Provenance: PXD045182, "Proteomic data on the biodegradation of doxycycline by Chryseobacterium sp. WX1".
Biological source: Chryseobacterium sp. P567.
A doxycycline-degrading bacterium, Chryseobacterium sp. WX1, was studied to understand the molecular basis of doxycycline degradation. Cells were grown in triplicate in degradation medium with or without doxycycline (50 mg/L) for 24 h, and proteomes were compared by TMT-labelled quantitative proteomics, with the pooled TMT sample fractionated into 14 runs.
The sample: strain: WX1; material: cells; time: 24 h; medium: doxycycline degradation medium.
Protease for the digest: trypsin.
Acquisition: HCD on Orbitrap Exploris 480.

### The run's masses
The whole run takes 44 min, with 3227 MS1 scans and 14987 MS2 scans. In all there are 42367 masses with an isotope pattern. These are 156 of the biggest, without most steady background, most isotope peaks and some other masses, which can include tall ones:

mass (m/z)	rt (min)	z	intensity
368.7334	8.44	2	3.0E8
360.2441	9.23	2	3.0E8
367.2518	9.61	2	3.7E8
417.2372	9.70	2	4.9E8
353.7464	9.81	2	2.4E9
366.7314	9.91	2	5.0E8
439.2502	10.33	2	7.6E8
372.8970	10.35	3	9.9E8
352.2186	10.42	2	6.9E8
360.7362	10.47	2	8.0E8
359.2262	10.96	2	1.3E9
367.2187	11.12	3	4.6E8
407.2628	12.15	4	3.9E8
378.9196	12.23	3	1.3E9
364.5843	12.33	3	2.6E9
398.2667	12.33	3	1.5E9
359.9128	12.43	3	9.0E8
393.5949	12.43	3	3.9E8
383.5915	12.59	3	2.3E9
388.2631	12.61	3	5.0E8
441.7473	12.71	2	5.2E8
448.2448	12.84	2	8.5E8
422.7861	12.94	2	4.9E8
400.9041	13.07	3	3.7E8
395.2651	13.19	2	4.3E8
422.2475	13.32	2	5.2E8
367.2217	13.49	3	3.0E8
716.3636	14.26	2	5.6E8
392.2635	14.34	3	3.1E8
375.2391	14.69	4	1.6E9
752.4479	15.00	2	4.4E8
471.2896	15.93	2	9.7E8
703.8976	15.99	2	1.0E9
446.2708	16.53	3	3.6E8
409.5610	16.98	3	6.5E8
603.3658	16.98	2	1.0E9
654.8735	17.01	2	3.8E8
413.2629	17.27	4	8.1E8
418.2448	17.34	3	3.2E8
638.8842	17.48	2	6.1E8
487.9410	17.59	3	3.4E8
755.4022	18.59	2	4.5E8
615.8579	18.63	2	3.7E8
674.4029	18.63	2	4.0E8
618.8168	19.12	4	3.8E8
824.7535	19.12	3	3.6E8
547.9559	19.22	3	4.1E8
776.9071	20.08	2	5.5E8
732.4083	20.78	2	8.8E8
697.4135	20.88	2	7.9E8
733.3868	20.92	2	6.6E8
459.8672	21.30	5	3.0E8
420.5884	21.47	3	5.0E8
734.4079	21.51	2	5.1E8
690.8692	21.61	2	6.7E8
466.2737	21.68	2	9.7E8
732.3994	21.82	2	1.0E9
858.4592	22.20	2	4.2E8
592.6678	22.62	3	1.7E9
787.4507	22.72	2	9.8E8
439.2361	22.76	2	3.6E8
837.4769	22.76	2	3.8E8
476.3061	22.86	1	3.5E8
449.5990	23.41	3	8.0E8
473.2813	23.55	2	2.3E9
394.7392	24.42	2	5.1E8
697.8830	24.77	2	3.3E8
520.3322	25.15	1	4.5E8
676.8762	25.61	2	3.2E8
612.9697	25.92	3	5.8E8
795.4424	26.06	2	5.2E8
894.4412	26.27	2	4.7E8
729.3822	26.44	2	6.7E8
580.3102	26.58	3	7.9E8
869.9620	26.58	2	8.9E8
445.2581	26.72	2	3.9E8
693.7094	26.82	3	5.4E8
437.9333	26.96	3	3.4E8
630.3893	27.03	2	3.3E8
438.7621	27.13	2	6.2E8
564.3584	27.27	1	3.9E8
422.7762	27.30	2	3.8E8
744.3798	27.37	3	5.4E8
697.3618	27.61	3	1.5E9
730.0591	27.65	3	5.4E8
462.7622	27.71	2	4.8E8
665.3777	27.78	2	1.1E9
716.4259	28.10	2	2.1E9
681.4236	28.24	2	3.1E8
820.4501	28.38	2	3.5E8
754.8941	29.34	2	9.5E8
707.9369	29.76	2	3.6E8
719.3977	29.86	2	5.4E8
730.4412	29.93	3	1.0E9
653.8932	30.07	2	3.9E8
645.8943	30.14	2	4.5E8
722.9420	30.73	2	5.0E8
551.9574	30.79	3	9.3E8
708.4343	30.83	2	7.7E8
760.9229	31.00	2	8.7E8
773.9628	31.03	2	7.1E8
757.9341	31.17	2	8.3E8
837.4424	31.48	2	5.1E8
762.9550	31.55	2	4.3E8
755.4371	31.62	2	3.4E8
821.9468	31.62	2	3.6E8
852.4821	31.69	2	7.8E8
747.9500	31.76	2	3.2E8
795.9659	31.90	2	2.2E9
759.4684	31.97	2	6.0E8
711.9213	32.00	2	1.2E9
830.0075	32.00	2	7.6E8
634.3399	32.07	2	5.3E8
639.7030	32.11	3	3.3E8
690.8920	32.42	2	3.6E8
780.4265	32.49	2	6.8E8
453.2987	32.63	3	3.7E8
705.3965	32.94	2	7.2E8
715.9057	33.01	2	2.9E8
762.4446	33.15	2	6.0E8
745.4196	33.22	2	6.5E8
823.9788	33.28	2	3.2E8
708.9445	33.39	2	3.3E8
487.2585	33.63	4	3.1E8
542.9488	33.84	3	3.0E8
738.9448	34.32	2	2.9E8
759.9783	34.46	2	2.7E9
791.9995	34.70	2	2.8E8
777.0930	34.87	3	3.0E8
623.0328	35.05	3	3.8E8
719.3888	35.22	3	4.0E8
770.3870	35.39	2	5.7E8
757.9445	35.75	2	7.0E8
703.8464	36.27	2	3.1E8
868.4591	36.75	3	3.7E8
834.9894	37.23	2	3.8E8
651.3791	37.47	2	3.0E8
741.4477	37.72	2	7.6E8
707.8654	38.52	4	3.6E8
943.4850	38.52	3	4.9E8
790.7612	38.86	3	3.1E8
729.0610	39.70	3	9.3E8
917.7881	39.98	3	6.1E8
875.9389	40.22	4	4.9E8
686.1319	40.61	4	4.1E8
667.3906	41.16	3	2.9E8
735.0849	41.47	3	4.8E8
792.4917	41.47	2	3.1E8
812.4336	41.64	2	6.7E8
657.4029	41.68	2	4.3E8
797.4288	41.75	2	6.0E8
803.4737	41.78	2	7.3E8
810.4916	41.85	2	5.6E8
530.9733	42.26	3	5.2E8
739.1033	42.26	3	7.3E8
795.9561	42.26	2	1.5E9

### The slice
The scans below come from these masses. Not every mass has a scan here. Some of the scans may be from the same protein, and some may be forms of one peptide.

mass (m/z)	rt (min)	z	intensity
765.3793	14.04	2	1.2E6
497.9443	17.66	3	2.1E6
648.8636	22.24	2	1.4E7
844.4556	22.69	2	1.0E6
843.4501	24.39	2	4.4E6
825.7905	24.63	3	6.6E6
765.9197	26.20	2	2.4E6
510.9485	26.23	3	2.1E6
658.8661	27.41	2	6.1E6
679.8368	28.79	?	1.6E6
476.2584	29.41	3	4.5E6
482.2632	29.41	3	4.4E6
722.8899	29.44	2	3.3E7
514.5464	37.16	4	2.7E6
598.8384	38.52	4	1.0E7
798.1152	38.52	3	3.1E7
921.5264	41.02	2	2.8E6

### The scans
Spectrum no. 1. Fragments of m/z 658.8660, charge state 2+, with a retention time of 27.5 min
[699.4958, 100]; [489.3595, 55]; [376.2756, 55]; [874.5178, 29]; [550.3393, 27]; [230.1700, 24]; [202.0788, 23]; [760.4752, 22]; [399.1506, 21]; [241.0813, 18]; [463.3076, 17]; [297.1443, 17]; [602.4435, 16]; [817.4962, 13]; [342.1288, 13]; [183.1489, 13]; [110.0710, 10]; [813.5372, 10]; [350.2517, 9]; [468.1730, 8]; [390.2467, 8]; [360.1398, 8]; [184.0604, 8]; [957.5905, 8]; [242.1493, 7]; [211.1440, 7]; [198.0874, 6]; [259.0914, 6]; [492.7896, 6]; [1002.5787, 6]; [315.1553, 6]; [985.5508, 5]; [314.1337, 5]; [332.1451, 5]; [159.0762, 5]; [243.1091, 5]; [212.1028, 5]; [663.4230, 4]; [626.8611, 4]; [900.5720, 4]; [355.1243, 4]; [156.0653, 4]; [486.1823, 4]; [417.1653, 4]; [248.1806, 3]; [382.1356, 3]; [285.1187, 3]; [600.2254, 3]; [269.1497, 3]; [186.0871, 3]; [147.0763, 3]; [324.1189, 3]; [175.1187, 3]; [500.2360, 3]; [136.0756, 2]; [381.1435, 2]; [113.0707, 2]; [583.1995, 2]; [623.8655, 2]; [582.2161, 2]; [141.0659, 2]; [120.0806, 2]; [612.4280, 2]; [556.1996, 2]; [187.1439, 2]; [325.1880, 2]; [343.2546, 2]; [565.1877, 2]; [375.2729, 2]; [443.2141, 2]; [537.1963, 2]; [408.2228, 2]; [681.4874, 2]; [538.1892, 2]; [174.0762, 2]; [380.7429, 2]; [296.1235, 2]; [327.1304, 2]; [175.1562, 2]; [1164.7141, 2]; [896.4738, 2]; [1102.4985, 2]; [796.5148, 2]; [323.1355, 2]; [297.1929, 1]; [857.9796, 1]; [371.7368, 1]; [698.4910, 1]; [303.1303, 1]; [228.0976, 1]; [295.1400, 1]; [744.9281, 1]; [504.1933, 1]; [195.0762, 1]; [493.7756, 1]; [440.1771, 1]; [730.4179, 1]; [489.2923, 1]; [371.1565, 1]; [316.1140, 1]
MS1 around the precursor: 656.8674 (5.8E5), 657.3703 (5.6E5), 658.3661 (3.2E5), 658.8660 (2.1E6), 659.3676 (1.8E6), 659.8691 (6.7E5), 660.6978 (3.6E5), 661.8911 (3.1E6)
Best hit: no reliable match

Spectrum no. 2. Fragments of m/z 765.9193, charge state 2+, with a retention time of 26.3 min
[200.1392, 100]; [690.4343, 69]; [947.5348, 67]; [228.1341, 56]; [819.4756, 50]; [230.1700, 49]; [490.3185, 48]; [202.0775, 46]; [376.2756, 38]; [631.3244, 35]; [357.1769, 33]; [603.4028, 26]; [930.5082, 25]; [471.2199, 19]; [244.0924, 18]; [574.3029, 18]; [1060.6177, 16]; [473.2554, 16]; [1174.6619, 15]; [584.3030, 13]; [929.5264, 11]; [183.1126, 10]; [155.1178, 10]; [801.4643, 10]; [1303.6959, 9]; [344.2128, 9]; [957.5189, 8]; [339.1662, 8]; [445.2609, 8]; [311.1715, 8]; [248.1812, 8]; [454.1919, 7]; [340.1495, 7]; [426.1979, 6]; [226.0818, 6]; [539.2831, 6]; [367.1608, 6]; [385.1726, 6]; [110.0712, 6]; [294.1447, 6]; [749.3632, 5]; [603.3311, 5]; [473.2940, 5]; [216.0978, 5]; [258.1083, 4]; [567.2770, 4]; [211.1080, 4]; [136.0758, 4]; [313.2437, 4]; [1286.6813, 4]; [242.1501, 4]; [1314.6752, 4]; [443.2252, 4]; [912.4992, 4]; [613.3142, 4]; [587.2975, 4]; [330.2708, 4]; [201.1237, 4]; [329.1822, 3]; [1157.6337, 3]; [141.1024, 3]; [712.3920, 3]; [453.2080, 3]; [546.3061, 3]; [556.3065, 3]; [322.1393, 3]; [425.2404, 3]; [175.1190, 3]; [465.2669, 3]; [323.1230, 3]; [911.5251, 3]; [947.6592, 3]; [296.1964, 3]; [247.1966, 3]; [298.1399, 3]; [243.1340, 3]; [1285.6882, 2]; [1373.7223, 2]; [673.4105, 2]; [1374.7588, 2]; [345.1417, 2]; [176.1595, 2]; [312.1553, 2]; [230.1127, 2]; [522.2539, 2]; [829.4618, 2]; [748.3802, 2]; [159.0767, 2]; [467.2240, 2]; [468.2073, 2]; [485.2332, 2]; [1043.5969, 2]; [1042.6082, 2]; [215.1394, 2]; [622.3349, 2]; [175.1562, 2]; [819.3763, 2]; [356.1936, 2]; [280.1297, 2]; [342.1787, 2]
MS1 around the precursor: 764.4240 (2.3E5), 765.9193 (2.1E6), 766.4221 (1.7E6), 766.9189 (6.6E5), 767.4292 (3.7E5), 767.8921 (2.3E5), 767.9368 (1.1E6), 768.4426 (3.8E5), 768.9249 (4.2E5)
Best hit: NIENIQESLNK[TMT6plex]
Reliability: 99%
Lower-ranked matches: none found
From: Transcriptional regulator (EU348_22135, A0A411DTI5, Chryseobacterium indologenes)
Interpreted peaks:
m/z 376.2756: y1+
m/z 490.3185: y2+
m/z 603.4028: y3+
m/z 690.4343: y4+
m/z 819.4756: y5+
m/z 947.5348: y6+
m/z 1060.6177: y7+
m/z 1174.6619: y8+
m/z 1303.6959: y9+
m/z 228.1341: b2+
m/z 357.1769: b3+
m/z 471.2199: b4+
m/z 584.3030: b5+
m/z 473.2940: y2-NH3+
m/z 673.4105: y4-NH3+
m/z 801.4643: y5-H2O+
m/z 929.5264: y6-H2O+
m/z 930.5082: y6-NH3+
m/z 465.2669: y6-H2O++
m/z 1042.6082: y7-H2O+
m/z 1043.5969: y7-NH3+
m/z 1157.6337: y8-NH3+
m/z 1285.6882: y9-H2O+
m/z 1286.6813: y9-NH3+
m/z 211.1080: b2-NH3+
m/z 339.1662: b3-H2O+
m/z 340.1495: b3-NH3+
m/z 453.2080: b4-H2O+
m/z 454.1919: b4-NH3+
m/z 567.2770: b5-NH3+
m/z 200.1392: a2+
m/z 329.1822: a3+
m/z 443.2252: a4+
m/z 556.3065: a5+
m/z 183.1126: int. SL-H2O
m/z 201.1237: int. SL
m/z 215.1394: int. IE-CO
m/z 216.0978: int. EN-CO
m/z 226.0818: int. EN-H2O
m/z 230.1127: int. QE-CO
m/z 242.1501: int. IQ
m/z 243.1340: int. IE
m/z 244.0924: int. EN
m/z 258.1083: int. QE
m/z 345.1417: int. QES
m/z 356.1936: int. NIQ
m/z 485.2332: int. ENIQ
m/z 230.1700: tag ion

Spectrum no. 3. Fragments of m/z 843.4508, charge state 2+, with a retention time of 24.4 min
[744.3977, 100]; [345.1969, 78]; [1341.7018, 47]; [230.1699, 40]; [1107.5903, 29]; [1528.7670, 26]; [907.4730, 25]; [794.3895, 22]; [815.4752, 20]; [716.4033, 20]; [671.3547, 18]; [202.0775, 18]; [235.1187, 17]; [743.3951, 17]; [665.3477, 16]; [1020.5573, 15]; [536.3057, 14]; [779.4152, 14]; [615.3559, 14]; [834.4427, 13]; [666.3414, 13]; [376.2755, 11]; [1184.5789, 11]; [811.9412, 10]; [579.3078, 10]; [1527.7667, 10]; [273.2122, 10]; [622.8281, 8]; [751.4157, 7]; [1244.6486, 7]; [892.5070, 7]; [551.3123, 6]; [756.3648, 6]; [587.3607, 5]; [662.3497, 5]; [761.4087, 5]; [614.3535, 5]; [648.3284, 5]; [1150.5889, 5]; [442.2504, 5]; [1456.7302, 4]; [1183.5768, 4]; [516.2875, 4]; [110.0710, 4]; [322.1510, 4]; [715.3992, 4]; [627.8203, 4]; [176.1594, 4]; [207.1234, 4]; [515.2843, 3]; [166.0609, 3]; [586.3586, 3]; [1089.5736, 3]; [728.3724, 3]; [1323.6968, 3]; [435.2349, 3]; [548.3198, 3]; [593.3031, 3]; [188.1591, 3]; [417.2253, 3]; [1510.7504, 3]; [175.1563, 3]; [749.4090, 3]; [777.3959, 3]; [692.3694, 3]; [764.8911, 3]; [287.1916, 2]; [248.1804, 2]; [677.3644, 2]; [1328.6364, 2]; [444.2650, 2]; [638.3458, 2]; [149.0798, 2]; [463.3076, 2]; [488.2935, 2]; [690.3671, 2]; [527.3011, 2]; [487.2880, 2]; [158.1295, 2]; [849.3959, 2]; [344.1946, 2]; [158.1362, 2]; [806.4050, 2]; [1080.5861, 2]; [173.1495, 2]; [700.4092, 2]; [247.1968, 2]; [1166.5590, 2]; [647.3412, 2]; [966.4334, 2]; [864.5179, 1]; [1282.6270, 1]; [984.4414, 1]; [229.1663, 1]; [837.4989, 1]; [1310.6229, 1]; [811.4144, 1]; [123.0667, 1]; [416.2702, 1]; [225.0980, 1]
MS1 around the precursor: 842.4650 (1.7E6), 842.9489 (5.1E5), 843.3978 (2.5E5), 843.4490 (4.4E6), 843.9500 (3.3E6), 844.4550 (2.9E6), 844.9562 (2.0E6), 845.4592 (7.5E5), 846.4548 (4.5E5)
Best hit: [TMT6plex]-DPHSIIEEC[Carbamidomethyl]K[TMT6plex]
Reliability: 99%
Lower-ranked matches: none found
From: tRNA-2-methylthio-N(6)-dimethylallyladenosine synthase (miaB, A0A411DPD6, Chryseobacterium indologenes)
Interpreted peaks:
m/z 376.2755: y1+
m/z 536.3057: y2+
m/z 665.3477: y3+
m/z 794.3895: y4+
m/z 907.4730: y5+
m/z 1020.5573: y6+
m/z 1107.5903: y7+
m/z 1244.6486: y8+
m/z 622.8281: y8++
m/z 1341.7018: y9+
m/z 671.3547: y9++
m/z 345.1969: b1+
m/z 442.2504: b2+
m/z 579.3078: b3+
m/z 666.3414: b4+
m/z 892.5070: b6+
m/z 1150.5889: b8+
m/z 1310.6229: b9+
m/z 647.3412: y3-H2O+
m/z 1089.5736: y7-H2O+
m/z 1323.6968: y9-H2O+
m/z 662.3497: y9-H2O++
m/z 648.3284: b4-H2O+
m/z 761.4087: b5-H2O+
m/z 551.3123: a3+
m/z 638.3458: a4+
m/z 864.5179: a6+
m/z 1282.6270: a9+
m/z 834.4427: parent-H2O++
m/z 207.1234: int. PH-CO
m/z 225.0980: int. HS
m/z 235.1187: int. PH
m/z 322.1510: int. PHS
m/z 435.2349: int. PHSI
m/z 548.3198: int. PHSII
m/z 677.3644: int. PHSIIE
m/z 110.0710: imm H
m/z 230.1699: tag ion

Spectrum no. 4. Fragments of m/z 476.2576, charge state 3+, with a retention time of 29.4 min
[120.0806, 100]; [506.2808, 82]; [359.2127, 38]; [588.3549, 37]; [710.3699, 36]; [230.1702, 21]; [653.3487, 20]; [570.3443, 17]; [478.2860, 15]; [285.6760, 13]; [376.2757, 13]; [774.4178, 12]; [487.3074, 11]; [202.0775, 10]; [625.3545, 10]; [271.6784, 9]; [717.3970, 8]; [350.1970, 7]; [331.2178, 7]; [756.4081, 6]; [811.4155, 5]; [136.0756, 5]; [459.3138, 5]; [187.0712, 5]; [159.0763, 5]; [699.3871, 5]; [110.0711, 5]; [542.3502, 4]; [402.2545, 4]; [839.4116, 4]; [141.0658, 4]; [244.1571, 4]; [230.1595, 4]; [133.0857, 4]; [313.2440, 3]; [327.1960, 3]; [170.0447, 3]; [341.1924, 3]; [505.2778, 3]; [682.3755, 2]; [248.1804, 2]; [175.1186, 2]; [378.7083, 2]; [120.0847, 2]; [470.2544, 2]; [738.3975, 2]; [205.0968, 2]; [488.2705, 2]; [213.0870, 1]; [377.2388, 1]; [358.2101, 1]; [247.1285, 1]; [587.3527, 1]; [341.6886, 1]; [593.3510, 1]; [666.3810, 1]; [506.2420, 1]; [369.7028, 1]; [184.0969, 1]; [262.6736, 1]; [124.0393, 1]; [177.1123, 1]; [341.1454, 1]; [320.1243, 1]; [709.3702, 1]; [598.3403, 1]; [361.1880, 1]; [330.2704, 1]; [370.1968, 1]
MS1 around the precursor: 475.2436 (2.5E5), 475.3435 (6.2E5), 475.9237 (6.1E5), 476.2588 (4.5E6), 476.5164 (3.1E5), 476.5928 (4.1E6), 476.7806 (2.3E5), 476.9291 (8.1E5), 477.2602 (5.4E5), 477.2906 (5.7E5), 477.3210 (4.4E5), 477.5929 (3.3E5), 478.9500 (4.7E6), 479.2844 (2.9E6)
Best hit: [TMT6plex]-EFFGEET[Dehydrated]K[TMT6plex]
Reliability: 90%
Lower-ranked matches: none found
From: Ribosomal RNA small subunit methyltransferase I (rsmI, A0A1Z3W690, Chryseobacterium indologenes)
Interpreted peaks:
m/z 376.2757: y1+
m/z 459.3138: y2+
m/z 230.1595: y2++
m/z 588.3549: y3+
m/z 717.3970: y4+
m/z 774.4178: y5+
m/z 359.2127: b1+
m/z 506.2808: b2+
m/z 653.3487: b3+
m/z 710.3699: b4+
m/z 839.4116: b5+
m/z 570.3443: y3-H2O+
m/z 285.6760: y3-H2O++
m/z 699.3871: y4-H2O+
m/z 350.1970: y4-H2O++
m/z 756.4081: y5-H2O+
m/z 378.7083: y5-H2O++
m/z 488.2705: b2-H2O+
m/z 331.2178: a1+
m/z 478.2860: a2+
m/z 625.3545: a3+
m/z 682.3755: a4+
m/z 811.4155: a5+
m/z 470.2544: parent-H2O+++
m/z 159.0763: int. GE-CO
m/z 187.0712: int. GE
m/z 205.0968: int. FG
m/z 213.0870: int. ET[Dehydrated]
m/z 120.0806: imm F
m/z 230.1702: tag ion

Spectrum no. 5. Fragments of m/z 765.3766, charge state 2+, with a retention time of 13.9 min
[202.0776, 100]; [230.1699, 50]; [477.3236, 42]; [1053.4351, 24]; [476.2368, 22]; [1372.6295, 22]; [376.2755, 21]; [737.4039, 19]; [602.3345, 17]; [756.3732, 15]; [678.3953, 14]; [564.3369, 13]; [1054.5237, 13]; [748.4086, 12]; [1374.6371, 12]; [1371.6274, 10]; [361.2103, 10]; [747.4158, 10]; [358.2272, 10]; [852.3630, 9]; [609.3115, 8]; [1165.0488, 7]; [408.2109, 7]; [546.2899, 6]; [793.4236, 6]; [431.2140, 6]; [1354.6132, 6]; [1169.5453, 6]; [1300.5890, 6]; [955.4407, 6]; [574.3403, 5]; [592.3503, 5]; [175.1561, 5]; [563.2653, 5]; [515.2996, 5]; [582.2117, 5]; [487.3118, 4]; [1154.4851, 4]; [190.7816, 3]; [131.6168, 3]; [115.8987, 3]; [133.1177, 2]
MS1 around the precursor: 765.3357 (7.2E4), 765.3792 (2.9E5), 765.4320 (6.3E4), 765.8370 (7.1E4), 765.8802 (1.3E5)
Best hit: [TMT6plex]-MDSSSN[Deamidated]SNTK[TMT6plex]
Reliability: 70%
Lower-ranked matches: [TMT6plex]-MDSSSNSN[Deamidated]TK[TMT6plex] (prob. 25%)
The peaks do not settle the modification site.
From: LUD domain-containing protein (EU348_17700, A0A411DRC5, Chryseobacterium indologenes)
Interpreted peaks for the first candidate:
m/z 376.2755: y1+
m/z 477.3236: y2+
m/z 678.3953: y4+
m/z 793.4236: y5+
m/z 1054.5237: y8+
m/z 1169.5453: y9+
m/z 361.2103: b1+
m/z 476.2368: b2+
m/z 563.2653: b3+
m/z 852.3630: b6+
m/z 1053.4351: b8+
m/z 1154.4851: b9+
m/z 574.3403: y3-NH3+
m/z 756.3732: parent-H2O++
m/z 230.1699: tag ion

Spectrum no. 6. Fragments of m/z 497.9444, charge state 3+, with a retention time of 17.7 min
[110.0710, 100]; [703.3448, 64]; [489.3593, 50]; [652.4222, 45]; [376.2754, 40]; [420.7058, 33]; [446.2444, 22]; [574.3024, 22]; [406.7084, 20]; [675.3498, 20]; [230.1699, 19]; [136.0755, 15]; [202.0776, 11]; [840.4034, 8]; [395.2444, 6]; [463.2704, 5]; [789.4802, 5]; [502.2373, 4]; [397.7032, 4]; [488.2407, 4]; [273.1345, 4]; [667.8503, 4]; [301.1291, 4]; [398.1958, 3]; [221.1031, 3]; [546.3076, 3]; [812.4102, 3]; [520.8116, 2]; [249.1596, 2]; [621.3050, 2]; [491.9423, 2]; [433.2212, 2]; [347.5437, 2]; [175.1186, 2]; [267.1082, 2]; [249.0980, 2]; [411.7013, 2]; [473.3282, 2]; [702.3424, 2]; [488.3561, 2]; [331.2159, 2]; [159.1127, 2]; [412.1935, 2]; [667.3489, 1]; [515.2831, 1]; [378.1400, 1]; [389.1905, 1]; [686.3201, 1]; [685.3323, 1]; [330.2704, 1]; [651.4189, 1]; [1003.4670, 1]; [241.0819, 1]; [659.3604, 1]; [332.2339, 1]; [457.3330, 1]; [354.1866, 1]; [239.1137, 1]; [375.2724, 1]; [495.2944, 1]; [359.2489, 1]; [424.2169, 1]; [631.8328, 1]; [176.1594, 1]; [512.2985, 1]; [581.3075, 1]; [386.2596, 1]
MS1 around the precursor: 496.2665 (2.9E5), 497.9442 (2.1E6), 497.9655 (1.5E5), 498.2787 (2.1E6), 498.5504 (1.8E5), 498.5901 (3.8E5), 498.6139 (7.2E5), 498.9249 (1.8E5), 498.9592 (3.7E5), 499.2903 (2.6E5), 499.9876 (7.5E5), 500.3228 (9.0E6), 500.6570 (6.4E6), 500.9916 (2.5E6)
Best hit: [TMT6plex]-TDQEHYIK[TMT6plex]
Reliability: 99%
Lower-ranked matches: none found
From: DUF1349 domain-containing protein (EU348_21120, A0A411DT31, Chryseobacterium indologenes)
Interpreted peaks:
m/z 376.2754: y1+
m/z 489.3593: y2+
m/z 652.4222: y3+
m/z 789.4802: y4+
m/z 395.2444: y4++
m/z 581.3075: y7++
m/z 331.2159: b1+
m/z 446.2444: b2+
m/z 574.3024: b3+
m/z 703.3448: b4+
m/z 840.4034: b5+
m/z 420.7058: b5++
m/z 1003.4670: b6+
m/z 502.2373: b6++
m/z 359.2489: y1-NH3+
m/z 515.2831: y6-NH3++
m/z 685.3323: b4-H2O+
m/z 686.3201: b4-NH3+
m/z 411.7013: b5-H2O++
m/z 412.1935: b5-NH3++
m/z 546.3076: a3+
m/z 675.3498: a4+
m/z 812.4102: a5+
m/z 491.9423: parent-H2O+++
m/z 239.1137: int. EH-CO
m/z 249.0980: int. EH-H2O
m/z 267.1082: int. EH
m/z 273.1345: int. HY-CO
m/z 301.1291: int. HY
m/z 110.0710: imm H
m/z 136.0755: imm Y
m/z 230.1699: tag ion

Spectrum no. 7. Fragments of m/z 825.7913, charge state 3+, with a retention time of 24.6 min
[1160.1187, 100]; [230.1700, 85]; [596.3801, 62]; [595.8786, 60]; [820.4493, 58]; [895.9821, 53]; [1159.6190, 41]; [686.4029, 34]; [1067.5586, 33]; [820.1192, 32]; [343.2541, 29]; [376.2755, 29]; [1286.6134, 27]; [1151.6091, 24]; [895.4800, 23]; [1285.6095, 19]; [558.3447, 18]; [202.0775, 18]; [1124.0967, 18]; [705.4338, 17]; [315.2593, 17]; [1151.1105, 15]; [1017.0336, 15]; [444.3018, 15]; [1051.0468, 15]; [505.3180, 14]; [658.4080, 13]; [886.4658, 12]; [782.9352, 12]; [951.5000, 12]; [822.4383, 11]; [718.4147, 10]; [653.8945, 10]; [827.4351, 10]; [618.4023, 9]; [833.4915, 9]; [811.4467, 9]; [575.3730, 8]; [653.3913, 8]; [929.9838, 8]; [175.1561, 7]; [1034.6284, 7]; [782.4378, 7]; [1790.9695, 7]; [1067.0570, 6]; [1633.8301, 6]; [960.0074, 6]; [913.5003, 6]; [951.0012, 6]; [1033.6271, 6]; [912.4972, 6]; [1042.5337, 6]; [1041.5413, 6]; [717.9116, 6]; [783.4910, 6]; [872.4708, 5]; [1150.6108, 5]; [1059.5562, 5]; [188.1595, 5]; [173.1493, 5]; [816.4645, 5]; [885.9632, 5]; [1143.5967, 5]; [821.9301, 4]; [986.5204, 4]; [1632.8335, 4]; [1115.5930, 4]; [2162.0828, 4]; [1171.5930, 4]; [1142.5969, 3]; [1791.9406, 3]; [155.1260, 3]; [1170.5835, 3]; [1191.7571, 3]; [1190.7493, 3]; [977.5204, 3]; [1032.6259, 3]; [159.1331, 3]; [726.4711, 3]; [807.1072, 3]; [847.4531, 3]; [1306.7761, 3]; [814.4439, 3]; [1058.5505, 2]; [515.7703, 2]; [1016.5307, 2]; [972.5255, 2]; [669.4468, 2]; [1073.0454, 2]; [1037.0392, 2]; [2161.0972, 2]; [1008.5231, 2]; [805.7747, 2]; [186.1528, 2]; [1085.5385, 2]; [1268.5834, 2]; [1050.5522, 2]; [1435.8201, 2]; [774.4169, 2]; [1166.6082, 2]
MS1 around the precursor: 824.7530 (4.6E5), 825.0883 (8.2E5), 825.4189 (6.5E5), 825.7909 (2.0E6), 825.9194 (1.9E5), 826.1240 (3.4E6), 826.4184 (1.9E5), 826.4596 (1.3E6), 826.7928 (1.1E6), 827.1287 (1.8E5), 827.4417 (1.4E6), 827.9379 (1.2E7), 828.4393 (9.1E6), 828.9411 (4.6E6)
Best hit: [TMT6plex]-LTNQPEEEDK[TMT6plex]QSLEK[TMT6plex]
Reliability: 99%
Lower-ranked matches: none found
From: LUD domain-containing protein (EU348_17700, A0A411DRC5, Chryseobacterium indologenes)
Interpreted peaks:
m/z 376.2755: y1+
m/z 505.3180: y2+
m/z 618.4023: y3+
m/z 705.4338: y4+
m/z 833.4915: y5+
m/z 1190.7493: y6+
m/z 595.8786: y6++
m/z 653.3913: y7++
m/z 717.9116: y8++
m/z 782.4378: y9++
m/z 895.4800: y11++
m/z 1016.5307: y13++
m/z 1067.0570: y14++
m/z 343.2541: b1+
m/z 444.3018: b2+
m/z 558.3447: b3+
m/z 686.4029: b4+
m/z 912.4972: b6+
m/z 1041.5413: b7+
m/z 1170.5835: b8+
m/z 1285.6095: b9+
m/z 821.9301: b10++
m/z 885.9632: b11++
m/z 1050.5522: b14++
m/z 816.4645: y5-NH3+
m/z 951.0012: y12-NH3++
m/z 1058.5505: y14-NH3++
m/z 1268.5834: b9-NH3+
m/z 977.5204: b13-NH3++
m/z 315.2593: a1+
m/z 658.4080: a4+
m/z 820.1192: parent-NH3+++
m/z 230.1700: tag ion
m/z 596.3801: y6++ isotope
m/z 653.8945: y7++ isotope
m/z 782.9352: y9++ isotope
m/z 820.4493: parent-NH3+++ isotope
m/z 913.5003: b6+ isotope
m/z 951.5000: y12-NH3++ isotope
m/z 1171.5930: b8+ isotope
m/z 1191.7571: y6+ isotope
m/z 1286.6134: b9+ isotope

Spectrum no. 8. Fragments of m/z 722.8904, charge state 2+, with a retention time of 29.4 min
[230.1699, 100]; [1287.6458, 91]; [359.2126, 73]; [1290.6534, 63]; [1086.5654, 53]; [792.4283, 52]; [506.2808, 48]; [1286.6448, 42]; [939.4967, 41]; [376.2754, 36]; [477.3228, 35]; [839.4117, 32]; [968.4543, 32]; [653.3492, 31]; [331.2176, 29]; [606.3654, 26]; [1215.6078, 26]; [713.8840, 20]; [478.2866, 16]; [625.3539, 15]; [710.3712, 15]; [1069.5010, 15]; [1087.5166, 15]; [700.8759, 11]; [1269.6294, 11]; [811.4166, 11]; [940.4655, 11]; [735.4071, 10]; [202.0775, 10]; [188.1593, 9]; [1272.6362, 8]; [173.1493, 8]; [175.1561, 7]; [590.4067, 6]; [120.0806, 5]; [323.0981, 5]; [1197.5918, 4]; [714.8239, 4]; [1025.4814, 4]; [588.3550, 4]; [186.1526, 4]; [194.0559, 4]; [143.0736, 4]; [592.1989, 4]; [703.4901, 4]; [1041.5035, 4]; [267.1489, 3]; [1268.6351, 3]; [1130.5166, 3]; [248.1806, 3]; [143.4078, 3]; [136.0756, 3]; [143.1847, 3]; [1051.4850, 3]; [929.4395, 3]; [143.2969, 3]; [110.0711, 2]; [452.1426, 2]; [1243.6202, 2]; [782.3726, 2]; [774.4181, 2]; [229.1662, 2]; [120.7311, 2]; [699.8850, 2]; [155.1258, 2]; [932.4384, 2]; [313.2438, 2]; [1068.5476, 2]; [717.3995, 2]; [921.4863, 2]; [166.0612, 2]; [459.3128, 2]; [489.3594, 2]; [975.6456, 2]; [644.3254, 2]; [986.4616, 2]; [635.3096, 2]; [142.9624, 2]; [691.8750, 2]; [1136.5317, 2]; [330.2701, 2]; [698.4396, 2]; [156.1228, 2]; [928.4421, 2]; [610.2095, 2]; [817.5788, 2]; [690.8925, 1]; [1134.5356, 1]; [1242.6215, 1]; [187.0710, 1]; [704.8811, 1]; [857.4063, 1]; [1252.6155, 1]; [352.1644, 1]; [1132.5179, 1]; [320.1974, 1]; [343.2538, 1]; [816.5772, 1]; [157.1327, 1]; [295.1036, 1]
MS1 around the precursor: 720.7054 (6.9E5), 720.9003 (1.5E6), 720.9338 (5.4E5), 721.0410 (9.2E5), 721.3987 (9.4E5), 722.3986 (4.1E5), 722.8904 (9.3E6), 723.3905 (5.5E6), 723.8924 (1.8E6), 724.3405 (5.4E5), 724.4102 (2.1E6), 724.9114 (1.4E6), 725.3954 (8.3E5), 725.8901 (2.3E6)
Against scan 4, this peptide measures about 18.02 Da heavier. Recurring here: scan 4's b1+, b2+, b3+, b4+, b5+ and y1+. Shifted by that mass: scan 4's y2+ to 477.3228, y3+ to 606.3654, y4+ to 735.4071, y5+ to 792.4283.
Best hit: [TMT6plex]-EFFGEETK[TMT6plex]
Reliability: 99%
Lower-ranked matches: none found
From: Ribosomal RNA small subunit methyltransferase I (rsmI, A0A1Z3W690, Chryseobacterium indologenes)
Interpreted peaks:
m/z 376.2754: y1+
m/z 477.3228: y2+
m/z 606.3654: y3+
m/z 735.4071: y4+
m/z 792.4283: y5+
m/z 939.4967: y6+
m/z 1086.5654: y7+
m/z 359.2126: b1+
m/z 506.2808: b2+
m/z 653.3492: b3+
m/z 710.3712: b4+
m/z 839.4117: b5+
m/z 968.4543: b6+
m/z 1069.5010: b7+
m/z 459.3128: y2-H2O+
m/z 588.3550: y3-H2O+
m/z 717.3995: y4-H2O+
m/z 774.4181: y5-H2O+
m/z 921.4863: y6-H2O+
m/z 1068.5476: y7-H2O+
m/z 1051.4850: b7-H2O+
m/z 331.2176: a1+
m/z 478.2866: a2+
m/z 625.3539: a3+
m/z 811.4166: a5+
m/z 940.4655: a6+
m/z 1041.5035: a7+
m/z 713.8840: parent-H2O++
m/z 187.0710: int. GE
m/z 352.1644: int. FFG
m/z 120.0806: imm F
m/z 230.1699: tag ion

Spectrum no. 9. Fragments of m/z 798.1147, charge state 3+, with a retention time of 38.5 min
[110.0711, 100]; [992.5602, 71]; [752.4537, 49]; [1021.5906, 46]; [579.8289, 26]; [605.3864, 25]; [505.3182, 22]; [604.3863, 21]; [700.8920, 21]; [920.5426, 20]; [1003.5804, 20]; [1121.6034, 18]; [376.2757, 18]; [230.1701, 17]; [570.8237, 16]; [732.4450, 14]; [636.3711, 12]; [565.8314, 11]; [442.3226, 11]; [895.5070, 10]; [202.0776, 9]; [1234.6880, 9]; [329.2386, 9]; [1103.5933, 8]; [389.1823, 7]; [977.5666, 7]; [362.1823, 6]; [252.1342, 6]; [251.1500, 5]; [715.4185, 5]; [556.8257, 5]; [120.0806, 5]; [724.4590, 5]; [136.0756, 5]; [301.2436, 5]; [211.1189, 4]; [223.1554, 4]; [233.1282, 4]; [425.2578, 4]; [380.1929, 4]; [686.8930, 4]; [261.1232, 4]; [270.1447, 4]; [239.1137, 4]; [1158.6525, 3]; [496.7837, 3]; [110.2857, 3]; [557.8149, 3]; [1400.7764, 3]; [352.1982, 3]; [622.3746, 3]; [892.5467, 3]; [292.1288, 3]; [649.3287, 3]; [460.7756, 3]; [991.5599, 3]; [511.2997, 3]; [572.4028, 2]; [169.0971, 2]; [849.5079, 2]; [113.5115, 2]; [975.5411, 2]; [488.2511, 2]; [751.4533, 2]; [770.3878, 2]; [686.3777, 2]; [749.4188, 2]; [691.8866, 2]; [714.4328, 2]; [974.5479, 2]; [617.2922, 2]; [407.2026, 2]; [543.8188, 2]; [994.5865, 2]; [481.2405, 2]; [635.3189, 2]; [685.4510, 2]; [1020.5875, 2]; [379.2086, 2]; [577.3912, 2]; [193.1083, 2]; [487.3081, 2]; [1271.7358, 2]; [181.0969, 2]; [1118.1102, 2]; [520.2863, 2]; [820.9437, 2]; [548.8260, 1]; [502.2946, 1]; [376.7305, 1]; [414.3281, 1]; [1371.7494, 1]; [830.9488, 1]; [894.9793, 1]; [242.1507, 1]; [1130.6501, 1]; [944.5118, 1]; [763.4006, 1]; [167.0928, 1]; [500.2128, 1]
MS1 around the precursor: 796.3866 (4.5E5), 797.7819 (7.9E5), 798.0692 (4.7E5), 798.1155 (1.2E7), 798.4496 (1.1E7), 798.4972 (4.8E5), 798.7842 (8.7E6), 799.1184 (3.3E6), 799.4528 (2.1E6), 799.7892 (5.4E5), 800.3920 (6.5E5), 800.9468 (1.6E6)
Best hit: [TMT6plex]-VLYFPATHLEPYQVEK[TMT6plex]
Reliability: 99%
Lower-ranked matches: none found
From: Transcription-repair-coupling factor (mfd, A0A411DR78, Chryseobacterium indologenes)
Interpreted peaks:
m/z 376.2757: y1+
m/z 505.3182: y2+
m/z 604.3863: y3+
m/z 732.4450: y4+
m/z 895.5070: y5+
m/z 992.5602: y6+
m/z 496.7837: y6++
m/z 1121.6034: y7+
m/z 1234.6880: y8+
m/z 1371.7494: y9+
m/z 686.3777: y9++
m/z 820.9437: y12++
m/z 329.2386: b1+
m/z 442.3226: b2+
m/z 605.3864: b3+
m/z 752.4537: b4+
m/z 849.5079: b5+
m/z 920.5426: b6+
m/z 1021.5906: b7+
m/z 1158.6525: b8+
m/z 579.8289: b8++
m/z 1271.7358: b9+
m/z 636.3711: b9++
m/z 1400.7764: b10+
m/z 700.8920: b10++
m/z 749.4188: b11++
m/z 830.9488: b12++
m/z 894.9793: b13++
m/z 944.5118: b14++
m/z 487.3081: y2-H2O+
m/z 714.4328: y4-H2O+
m/z 715.4185: y4-NH3+
m/z 974.5479: y6-H2O+
m/z 975.5411: y6-NH3+
m/z 1103.5933: y7-H2O+
m/z 1003.5804: b7-H2O+
m/z 570.8237: b8-H2O++
m/z 691.8866: b10-H2O++
m/z 301.2436: a1+
m/z 414.3281: a2+
m/z 577.3912: a3+
m/z 724.4590: a4+
m/z 892.5467: a6+
m/z 1130.6501: a8+
m/z 169.0971: int. PA
m/z 211.1189: int. TH-CO
m/z 223.1554: int. HL-CO
m/z 233.1282: int. PY-CO
m/z 239.1137: int. TH
m/z 251.1500: int. HL
m/z 252.1342: int. PAT-H2O
m/z 261.1232: int. PY
m/z 270.1447: int. PAT
m/z 292.1288: int. YQ
m/z 352.1982: int. THL
m/z 362.1823: int. HLE-H2O
m/z 380.1929: int. HLE
m/z 389.1823: int. PYQ
m/z 407.2026: int. PATH
m/z 481.2405: int. THLE
m/z 488.2511: int. PYQV
m/z 520.2863: int. PATHL
m/z 617.2922: int. PYQVE
m/z 649.3287: int. PATHLE
m/z 110.0711: imm H
m/z 120.0806: imm F
m/z 136.0756: imm Y
m/z 230.1701: tag ion

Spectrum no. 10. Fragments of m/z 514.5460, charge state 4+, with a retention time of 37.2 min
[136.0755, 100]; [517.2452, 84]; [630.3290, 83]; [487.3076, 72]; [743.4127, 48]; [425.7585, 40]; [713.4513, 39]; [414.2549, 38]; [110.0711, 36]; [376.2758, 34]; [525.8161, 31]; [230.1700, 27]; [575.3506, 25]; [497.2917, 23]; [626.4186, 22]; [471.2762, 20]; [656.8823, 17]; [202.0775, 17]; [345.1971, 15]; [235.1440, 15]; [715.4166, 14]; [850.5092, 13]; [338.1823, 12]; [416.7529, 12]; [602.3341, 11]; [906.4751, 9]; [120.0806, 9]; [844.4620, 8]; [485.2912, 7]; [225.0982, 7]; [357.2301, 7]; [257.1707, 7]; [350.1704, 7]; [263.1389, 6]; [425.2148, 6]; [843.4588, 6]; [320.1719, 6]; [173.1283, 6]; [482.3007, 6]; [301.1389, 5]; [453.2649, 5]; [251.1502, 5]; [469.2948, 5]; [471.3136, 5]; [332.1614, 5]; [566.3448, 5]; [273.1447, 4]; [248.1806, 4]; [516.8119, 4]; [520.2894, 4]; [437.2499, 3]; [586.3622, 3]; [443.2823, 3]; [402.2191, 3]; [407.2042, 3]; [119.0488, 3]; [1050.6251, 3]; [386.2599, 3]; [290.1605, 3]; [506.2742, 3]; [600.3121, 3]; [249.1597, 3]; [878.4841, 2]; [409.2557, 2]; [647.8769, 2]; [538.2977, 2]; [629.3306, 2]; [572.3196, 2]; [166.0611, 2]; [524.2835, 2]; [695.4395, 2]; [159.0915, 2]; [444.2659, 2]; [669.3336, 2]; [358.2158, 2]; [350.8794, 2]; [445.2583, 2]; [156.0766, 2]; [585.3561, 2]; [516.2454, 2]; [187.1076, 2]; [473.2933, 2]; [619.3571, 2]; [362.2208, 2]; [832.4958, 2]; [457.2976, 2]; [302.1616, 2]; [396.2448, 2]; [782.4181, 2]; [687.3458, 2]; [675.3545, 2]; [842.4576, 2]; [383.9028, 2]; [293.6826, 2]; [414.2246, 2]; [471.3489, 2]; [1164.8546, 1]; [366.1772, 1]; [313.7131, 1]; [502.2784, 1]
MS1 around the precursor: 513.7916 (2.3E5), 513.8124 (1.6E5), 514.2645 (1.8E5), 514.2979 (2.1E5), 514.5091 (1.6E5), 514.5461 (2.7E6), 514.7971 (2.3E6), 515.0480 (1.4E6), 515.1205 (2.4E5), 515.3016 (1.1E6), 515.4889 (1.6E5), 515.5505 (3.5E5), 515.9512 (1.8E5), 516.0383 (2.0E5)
Best hit: [TMT6plex]-N[Deamidated]GDLLYVSIHSLHK[TMT6plex]
Reliability: 99%
Lower-ranked matches: none found
From: Transcription-repair-coupling factor (mfd, A0A411DR78, Chryseobacterium indologenes)
Interpreted peaks:
m/z 376.2758: y1+
m/z 257.1707: y2++
m/z 626.4186: y3+
m/z 313.7131: y3++
m/z 713.4513: y4+
m/z 357.2301: y4++
m/z 850.5092: y5+
m/z 425.7585: y5++
m/z 482.3007: y6++
m/z 1050.6251: y7+
m/z 525.8161: y7++
m/z 350.8794: y7+++
m/z 575.3506: y8++
m/z 383.9028: y8+++
m/z 656.8823: y9++
m/z 345.1971: b1+
m/z 402.2191: b2+
m/z 517.2452: b3+
m/z 630.3290: b4+
m/z 743.4127: b5+
m/z 906.4751: b6+
m/z 695.4395: y4-H2O+
m/z 832.4958: y5-H2O+
m/z 416.7529: y5-H2O++
m/z 473.2933: y6-H2O++
m/z 516.8119: y7-H2O++
m/z 566.3448: y8-H2O++
m/z 647.8769: y9-H2O++
m/z 602.3341: a4+
m/z 715.4166: a5+
m/z 878.4841: a6+
m/z 187.1076: int. VS
m/z 225.0982: int. HS
m/z 235.1440: int. YV-CO
m/z 251.1502: int. IH
m/z 263.1389: int. YV
m/z 320.1719: int. SIH-H2O
m/z 332.1614: int. YVS-H2O
m/z 338.1823: int. SIH
m/z 350.1704: int. YVS
m/z 425.2148: int. SIHS
m/z 437.2499: int. VSIH
m/z 110.0711: imm H
m/z 136.0755: imm Y
m/z 230.1700: tag ion

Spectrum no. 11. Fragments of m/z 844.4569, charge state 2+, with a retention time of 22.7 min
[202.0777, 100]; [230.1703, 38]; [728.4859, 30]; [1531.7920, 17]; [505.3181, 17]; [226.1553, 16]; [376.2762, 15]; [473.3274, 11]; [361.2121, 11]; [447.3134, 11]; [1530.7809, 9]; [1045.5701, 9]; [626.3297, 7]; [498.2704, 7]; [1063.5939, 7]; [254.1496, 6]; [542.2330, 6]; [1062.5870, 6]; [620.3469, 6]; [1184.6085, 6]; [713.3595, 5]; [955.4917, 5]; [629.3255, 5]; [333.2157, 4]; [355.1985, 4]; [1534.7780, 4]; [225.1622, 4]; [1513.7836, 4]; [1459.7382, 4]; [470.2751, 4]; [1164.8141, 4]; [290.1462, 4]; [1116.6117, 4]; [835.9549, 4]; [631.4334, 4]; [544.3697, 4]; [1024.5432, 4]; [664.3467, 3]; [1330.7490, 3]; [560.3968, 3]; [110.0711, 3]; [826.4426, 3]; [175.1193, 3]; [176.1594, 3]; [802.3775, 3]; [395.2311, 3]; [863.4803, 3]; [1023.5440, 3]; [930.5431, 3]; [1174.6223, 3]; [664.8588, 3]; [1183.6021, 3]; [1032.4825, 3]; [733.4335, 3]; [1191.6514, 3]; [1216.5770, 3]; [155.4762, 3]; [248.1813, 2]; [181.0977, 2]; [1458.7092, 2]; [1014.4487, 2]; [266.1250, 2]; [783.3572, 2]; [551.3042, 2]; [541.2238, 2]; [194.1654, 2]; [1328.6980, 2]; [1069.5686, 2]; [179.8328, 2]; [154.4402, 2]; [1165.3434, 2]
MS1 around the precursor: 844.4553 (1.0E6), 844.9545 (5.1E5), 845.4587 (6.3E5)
Best hit: [TMT6plex]-MHQSIEIDEK[TMT6plex]
Reliability: 99%
Lower-ranked matches: none found
From: Transcriptional regulator (EU348_22135, A0A411DTI5, Chryseobacterium indologenes)
Interpreted peaks:
m/z 376.2762: y1+
m/z 505.3181: y2+
m/z 620.3469: y3+
m/z 733.4335: y4+
m/z 1062.5870: y7+
m/z 664.3467: y9++
m/z 361.2121: b1+
m/z 498.2704: b2+
m/z 626.3297: b3+
m/z 713.3595: b4+
m/z 826.4426: b5+
m/z 955.4917: b6+
m/z 1183.6021: b8+
m/z 1045.5701: y7-NH3+
m/z 333.2157: a1+
m/z 470.2751: a2+
m/z 835.9549: parent-NH3++
m/z 110.0711: imm H
m/z 230.1703: tag ion
m/z 1063.5939: y7+ isotope

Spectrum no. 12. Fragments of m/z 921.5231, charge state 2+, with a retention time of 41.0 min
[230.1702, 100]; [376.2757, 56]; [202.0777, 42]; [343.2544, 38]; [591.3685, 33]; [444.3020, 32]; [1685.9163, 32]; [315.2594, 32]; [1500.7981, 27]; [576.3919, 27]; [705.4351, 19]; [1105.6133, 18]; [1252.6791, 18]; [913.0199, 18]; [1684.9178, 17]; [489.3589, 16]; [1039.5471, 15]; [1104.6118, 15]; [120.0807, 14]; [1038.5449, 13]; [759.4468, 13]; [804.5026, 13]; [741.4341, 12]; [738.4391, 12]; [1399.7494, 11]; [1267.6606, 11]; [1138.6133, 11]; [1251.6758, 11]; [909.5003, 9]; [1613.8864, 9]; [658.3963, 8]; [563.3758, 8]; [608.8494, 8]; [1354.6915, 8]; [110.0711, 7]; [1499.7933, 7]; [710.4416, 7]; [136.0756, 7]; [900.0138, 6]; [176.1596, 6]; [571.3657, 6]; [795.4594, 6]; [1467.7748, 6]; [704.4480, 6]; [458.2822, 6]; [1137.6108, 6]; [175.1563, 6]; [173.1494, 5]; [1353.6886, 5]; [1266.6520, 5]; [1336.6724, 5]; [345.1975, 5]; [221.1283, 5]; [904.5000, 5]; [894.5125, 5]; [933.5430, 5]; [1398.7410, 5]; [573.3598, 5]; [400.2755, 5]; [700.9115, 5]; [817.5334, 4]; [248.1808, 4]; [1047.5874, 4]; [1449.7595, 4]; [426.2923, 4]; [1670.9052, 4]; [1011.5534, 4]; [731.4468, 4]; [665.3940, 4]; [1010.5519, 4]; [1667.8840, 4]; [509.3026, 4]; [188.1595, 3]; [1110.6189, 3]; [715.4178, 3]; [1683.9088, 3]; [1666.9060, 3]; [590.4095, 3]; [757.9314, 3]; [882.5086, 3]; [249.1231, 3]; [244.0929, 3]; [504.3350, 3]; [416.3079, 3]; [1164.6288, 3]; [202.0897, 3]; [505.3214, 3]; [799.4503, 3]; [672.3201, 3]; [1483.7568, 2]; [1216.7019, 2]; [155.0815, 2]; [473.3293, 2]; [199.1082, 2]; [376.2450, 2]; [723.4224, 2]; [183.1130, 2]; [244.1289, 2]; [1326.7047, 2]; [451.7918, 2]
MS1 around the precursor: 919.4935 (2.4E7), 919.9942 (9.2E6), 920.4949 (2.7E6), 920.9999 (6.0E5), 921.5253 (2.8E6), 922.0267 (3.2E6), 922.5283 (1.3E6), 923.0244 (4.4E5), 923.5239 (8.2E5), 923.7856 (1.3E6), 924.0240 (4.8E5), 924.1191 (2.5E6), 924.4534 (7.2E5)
Best hit: [TMT6plex]-ITFFGNEVESIK[TMT6plex]
Reliability: 99%
Lower-ranked matches: none found
From: Transcription-repair-coupling factor (mfd, A0A411DR78, Chryseobacterium indologenes)
Interpreted peaks:
m/z 376.2757: y1+
m/z 489.3589: y2+
m/z 576.3919: y3+
m/z 705.4351: y4+
m/z 804.5026: y5+
m/z 933.5430: y6+
m/z 1047.5874: y7+
m/z 1104.6118: y8+
m/z 1251.6758: y9+
m/z 1398.7410: y10+
m/z 1499.7933: y11+
m/z 343.2544: b1+
m/z 444.3020: b2+
m/z 591.3685: b3+
m/z 738.4391: b4+
m/z 795.4594: b5+
m/z 909.5003: b6+
m/z 1038.5449: b7+
m/z 1137.6108: b8+
m/z 1266.6520: b9+
m/z 1353.6886: b10+
m/z 426.2923: b2-H2O+
m/z 573.3598: b3-H2O+
m/z 1336.6724: b10-NH3+
m/z 315.2594: a1+
m/z 416.3079: a2+
m/z 563.3758: a3+
m/z 710.4416: a4+
m/z 1010.5519: a7+
m/z 221.1283: int. TF-CO
m/z 244.0929: int. NE
m/z 249.1231: int. TF
m/z 120.0807: imm F
m/z 230.1702: tag ion
m/z 1011.5534: a7+ isotope
m/z 1039.5471: b7+ isotope
m/z 1105.6133: y8+ isotope
m/z 1354.6915: b10+ isotope

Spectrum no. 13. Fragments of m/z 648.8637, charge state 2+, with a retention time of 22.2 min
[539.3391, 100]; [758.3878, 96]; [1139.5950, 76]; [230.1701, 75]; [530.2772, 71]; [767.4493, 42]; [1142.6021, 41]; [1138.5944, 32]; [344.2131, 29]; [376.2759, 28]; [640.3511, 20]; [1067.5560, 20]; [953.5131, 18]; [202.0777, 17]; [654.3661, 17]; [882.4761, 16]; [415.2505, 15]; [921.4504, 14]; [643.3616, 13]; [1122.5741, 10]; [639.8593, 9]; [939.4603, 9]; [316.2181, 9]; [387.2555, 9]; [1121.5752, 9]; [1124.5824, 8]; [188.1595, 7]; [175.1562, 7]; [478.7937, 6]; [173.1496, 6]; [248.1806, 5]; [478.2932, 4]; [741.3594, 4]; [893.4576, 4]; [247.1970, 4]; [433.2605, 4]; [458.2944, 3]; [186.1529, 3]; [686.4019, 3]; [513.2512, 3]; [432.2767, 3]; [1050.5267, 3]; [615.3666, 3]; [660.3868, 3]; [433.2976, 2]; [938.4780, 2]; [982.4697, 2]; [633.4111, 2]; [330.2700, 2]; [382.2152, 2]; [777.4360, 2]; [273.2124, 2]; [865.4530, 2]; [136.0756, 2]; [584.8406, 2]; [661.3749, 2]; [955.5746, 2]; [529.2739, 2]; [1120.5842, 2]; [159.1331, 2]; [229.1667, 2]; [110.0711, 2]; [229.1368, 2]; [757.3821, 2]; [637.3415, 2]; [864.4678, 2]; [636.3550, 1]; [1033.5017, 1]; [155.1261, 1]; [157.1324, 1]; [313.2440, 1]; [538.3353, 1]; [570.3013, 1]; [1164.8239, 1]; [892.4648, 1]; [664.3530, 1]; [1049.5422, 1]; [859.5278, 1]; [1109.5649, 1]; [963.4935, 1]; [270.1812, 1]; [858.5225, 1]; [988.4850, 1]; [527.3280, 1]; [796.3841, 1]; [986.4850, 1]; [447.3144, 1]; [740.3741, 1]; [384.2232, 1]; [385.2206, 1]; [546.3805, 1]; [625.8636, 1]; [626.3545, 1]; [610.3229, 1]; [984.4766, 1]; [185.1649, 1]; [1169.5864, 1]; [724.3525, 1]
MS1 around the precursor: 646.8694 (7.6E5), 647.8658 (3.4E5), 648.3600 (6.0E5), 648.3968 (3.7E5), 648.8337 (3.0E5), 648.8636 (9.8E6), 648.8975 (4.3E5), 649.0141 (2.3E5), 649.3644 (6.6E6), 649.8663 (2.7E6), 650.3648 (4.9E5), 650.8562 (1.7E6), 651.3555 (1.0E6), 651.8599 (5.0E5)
Best hit: [TMT6plex]-NADLDYK[TMT6plex]
Reliability: 99%
Lower-ranked matches: none found
From: LUD domain-containing protein (EU348_17700, A0A411DRC5, Chryseobacterium indologenes)
Interpreted peaks:
m/z 376.2759: y1+
m/z 539.3391: y2+
m/z 654.3661: y3+
m/z 767.4493: y4+
m/z 882.4761: y5+
m/z 953.5131: y6+
m/z 344.2131: b1+
m/z 415.2505: b2+
m/z 530.2772: b3+
m/z 643.3616: b4+
m/z 758.3878: b5+
m/z 921.4504: b6+
m/z 636.3550: y3-H2O+
m/z 637.3415: y3-NH3+
m/z 864.4678: y5-H2O+
m/z 865.4530: y5-NH3+
m/z 513.2512: b3-NH3+
m/z 740.3741: b5-H2O+
m/z 741.3594: b5-NH3+
m/z 316.2181: a1+
m/z 387.2555: a2+
m/z 615.3666: a4+
m/z 893.4576: a6+
m/z 639.8593: parent-H2O++
m/z 640.3511: parent-NH3++
m/z 136.0756: imm Y
m/z 230.1701: tag ion

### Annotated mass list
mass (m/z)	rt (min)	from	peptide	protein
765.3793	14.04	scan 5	[TMT6plex]-MDSSSN[Deamidated]SNTK[TMT6plex] (site uncertain)	LUD domain-containing protein (A0A411DRC5)
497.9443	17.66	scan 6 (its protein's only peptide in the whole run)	[TMT6plex]-TDQEHYIK[TMT6plex]	DUF1349 domain-containing protein (A0A411DT31) (rests on one peptide)
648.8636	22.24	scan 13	[TMT6plex]-NADLDYK[TMT6plex]	LUD domain-containing protein (A0A411DRC5)
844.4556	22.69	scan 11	[TMT6plex]-MHQSIEIDEK[TMT6plex]	Transcriptional regulator (A0A411DTI5)
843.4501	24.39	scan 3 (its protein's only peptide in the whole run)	[TMT6plex]-DPHSIIEEC[Carbamidomethyl]K[TMT6plex]	miaB (rests on one peptide)
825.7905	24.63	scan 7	[TMT6plex]-LTNQPEEEDK[TMT6plex]QSLEK[TMT6plex]	LUD domain-containing protein (A0A411DRC5)
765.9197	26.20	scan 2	NIENIQESLNK[TMT6plex]	Transcriptional regulator (A0A411DTI5)
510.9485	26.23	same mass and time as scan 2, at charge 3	NIENIQESLNK[TMT6plex]	Transcriptional regulator (A0A411DTI5)
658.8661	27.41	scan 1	unknown	-
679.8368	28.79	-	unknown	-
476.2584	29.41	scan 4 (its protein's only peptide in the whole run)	[TMT6plex]-EFFGEET[Dehydrated]K[TMT6plex]	rsmI (rests on one peptide)
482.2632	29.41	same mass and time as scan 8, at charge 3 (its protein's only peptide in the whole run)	[TMT6plex]-EFFGEETK[TMT6plex]	rsmI (rests on one peptide)
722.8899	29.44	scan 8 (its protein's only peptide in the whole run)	[TMT6plex]-EFFGEETK[TMT6plex]	rsmI (rests on one peptide)
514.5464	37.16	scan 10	[TMT6plex]-N[Deamidated]GDLLYVSIHSLHK[TMT6plex]	mfd
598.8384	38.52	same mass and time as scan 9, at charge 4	[TMT6plex]-VLYFPATHLEPYQVEK[TMT6plex]	mfd
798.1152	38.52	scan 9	[TMT6plex]-VLYFPATHLEPYQVEK[TMT6plex]	mfd
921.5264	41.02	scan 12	[TMT6plex]-ITFFGNEVESIK[TMT6plex]	mfd

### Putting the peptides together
- Scans 2 and 11: 2 peptides of Transcriptional regulator (EU348_22135, A0A411DTI5, Chryseobacterium indologenes). These scans cover residues 1-10 and 140-150 of its 151 residues.
- Scans 5, 7 and 13: 3 peptides of LUD domain-containing protein (EU348_17700, A0A411DRC5, Chryseobacterium indologenes). These scans cover residues 11-25, 32-38 and 176-185 of its 193 residues.
- Scans 9, 10 and 12: 3 peptides of Transcription-repair-coupling factor (mfd, A0A411DR78, Chryseobacterium indologenes). These scans cover residues 84-99, 200-211 and 473-486 of its 1122 residues.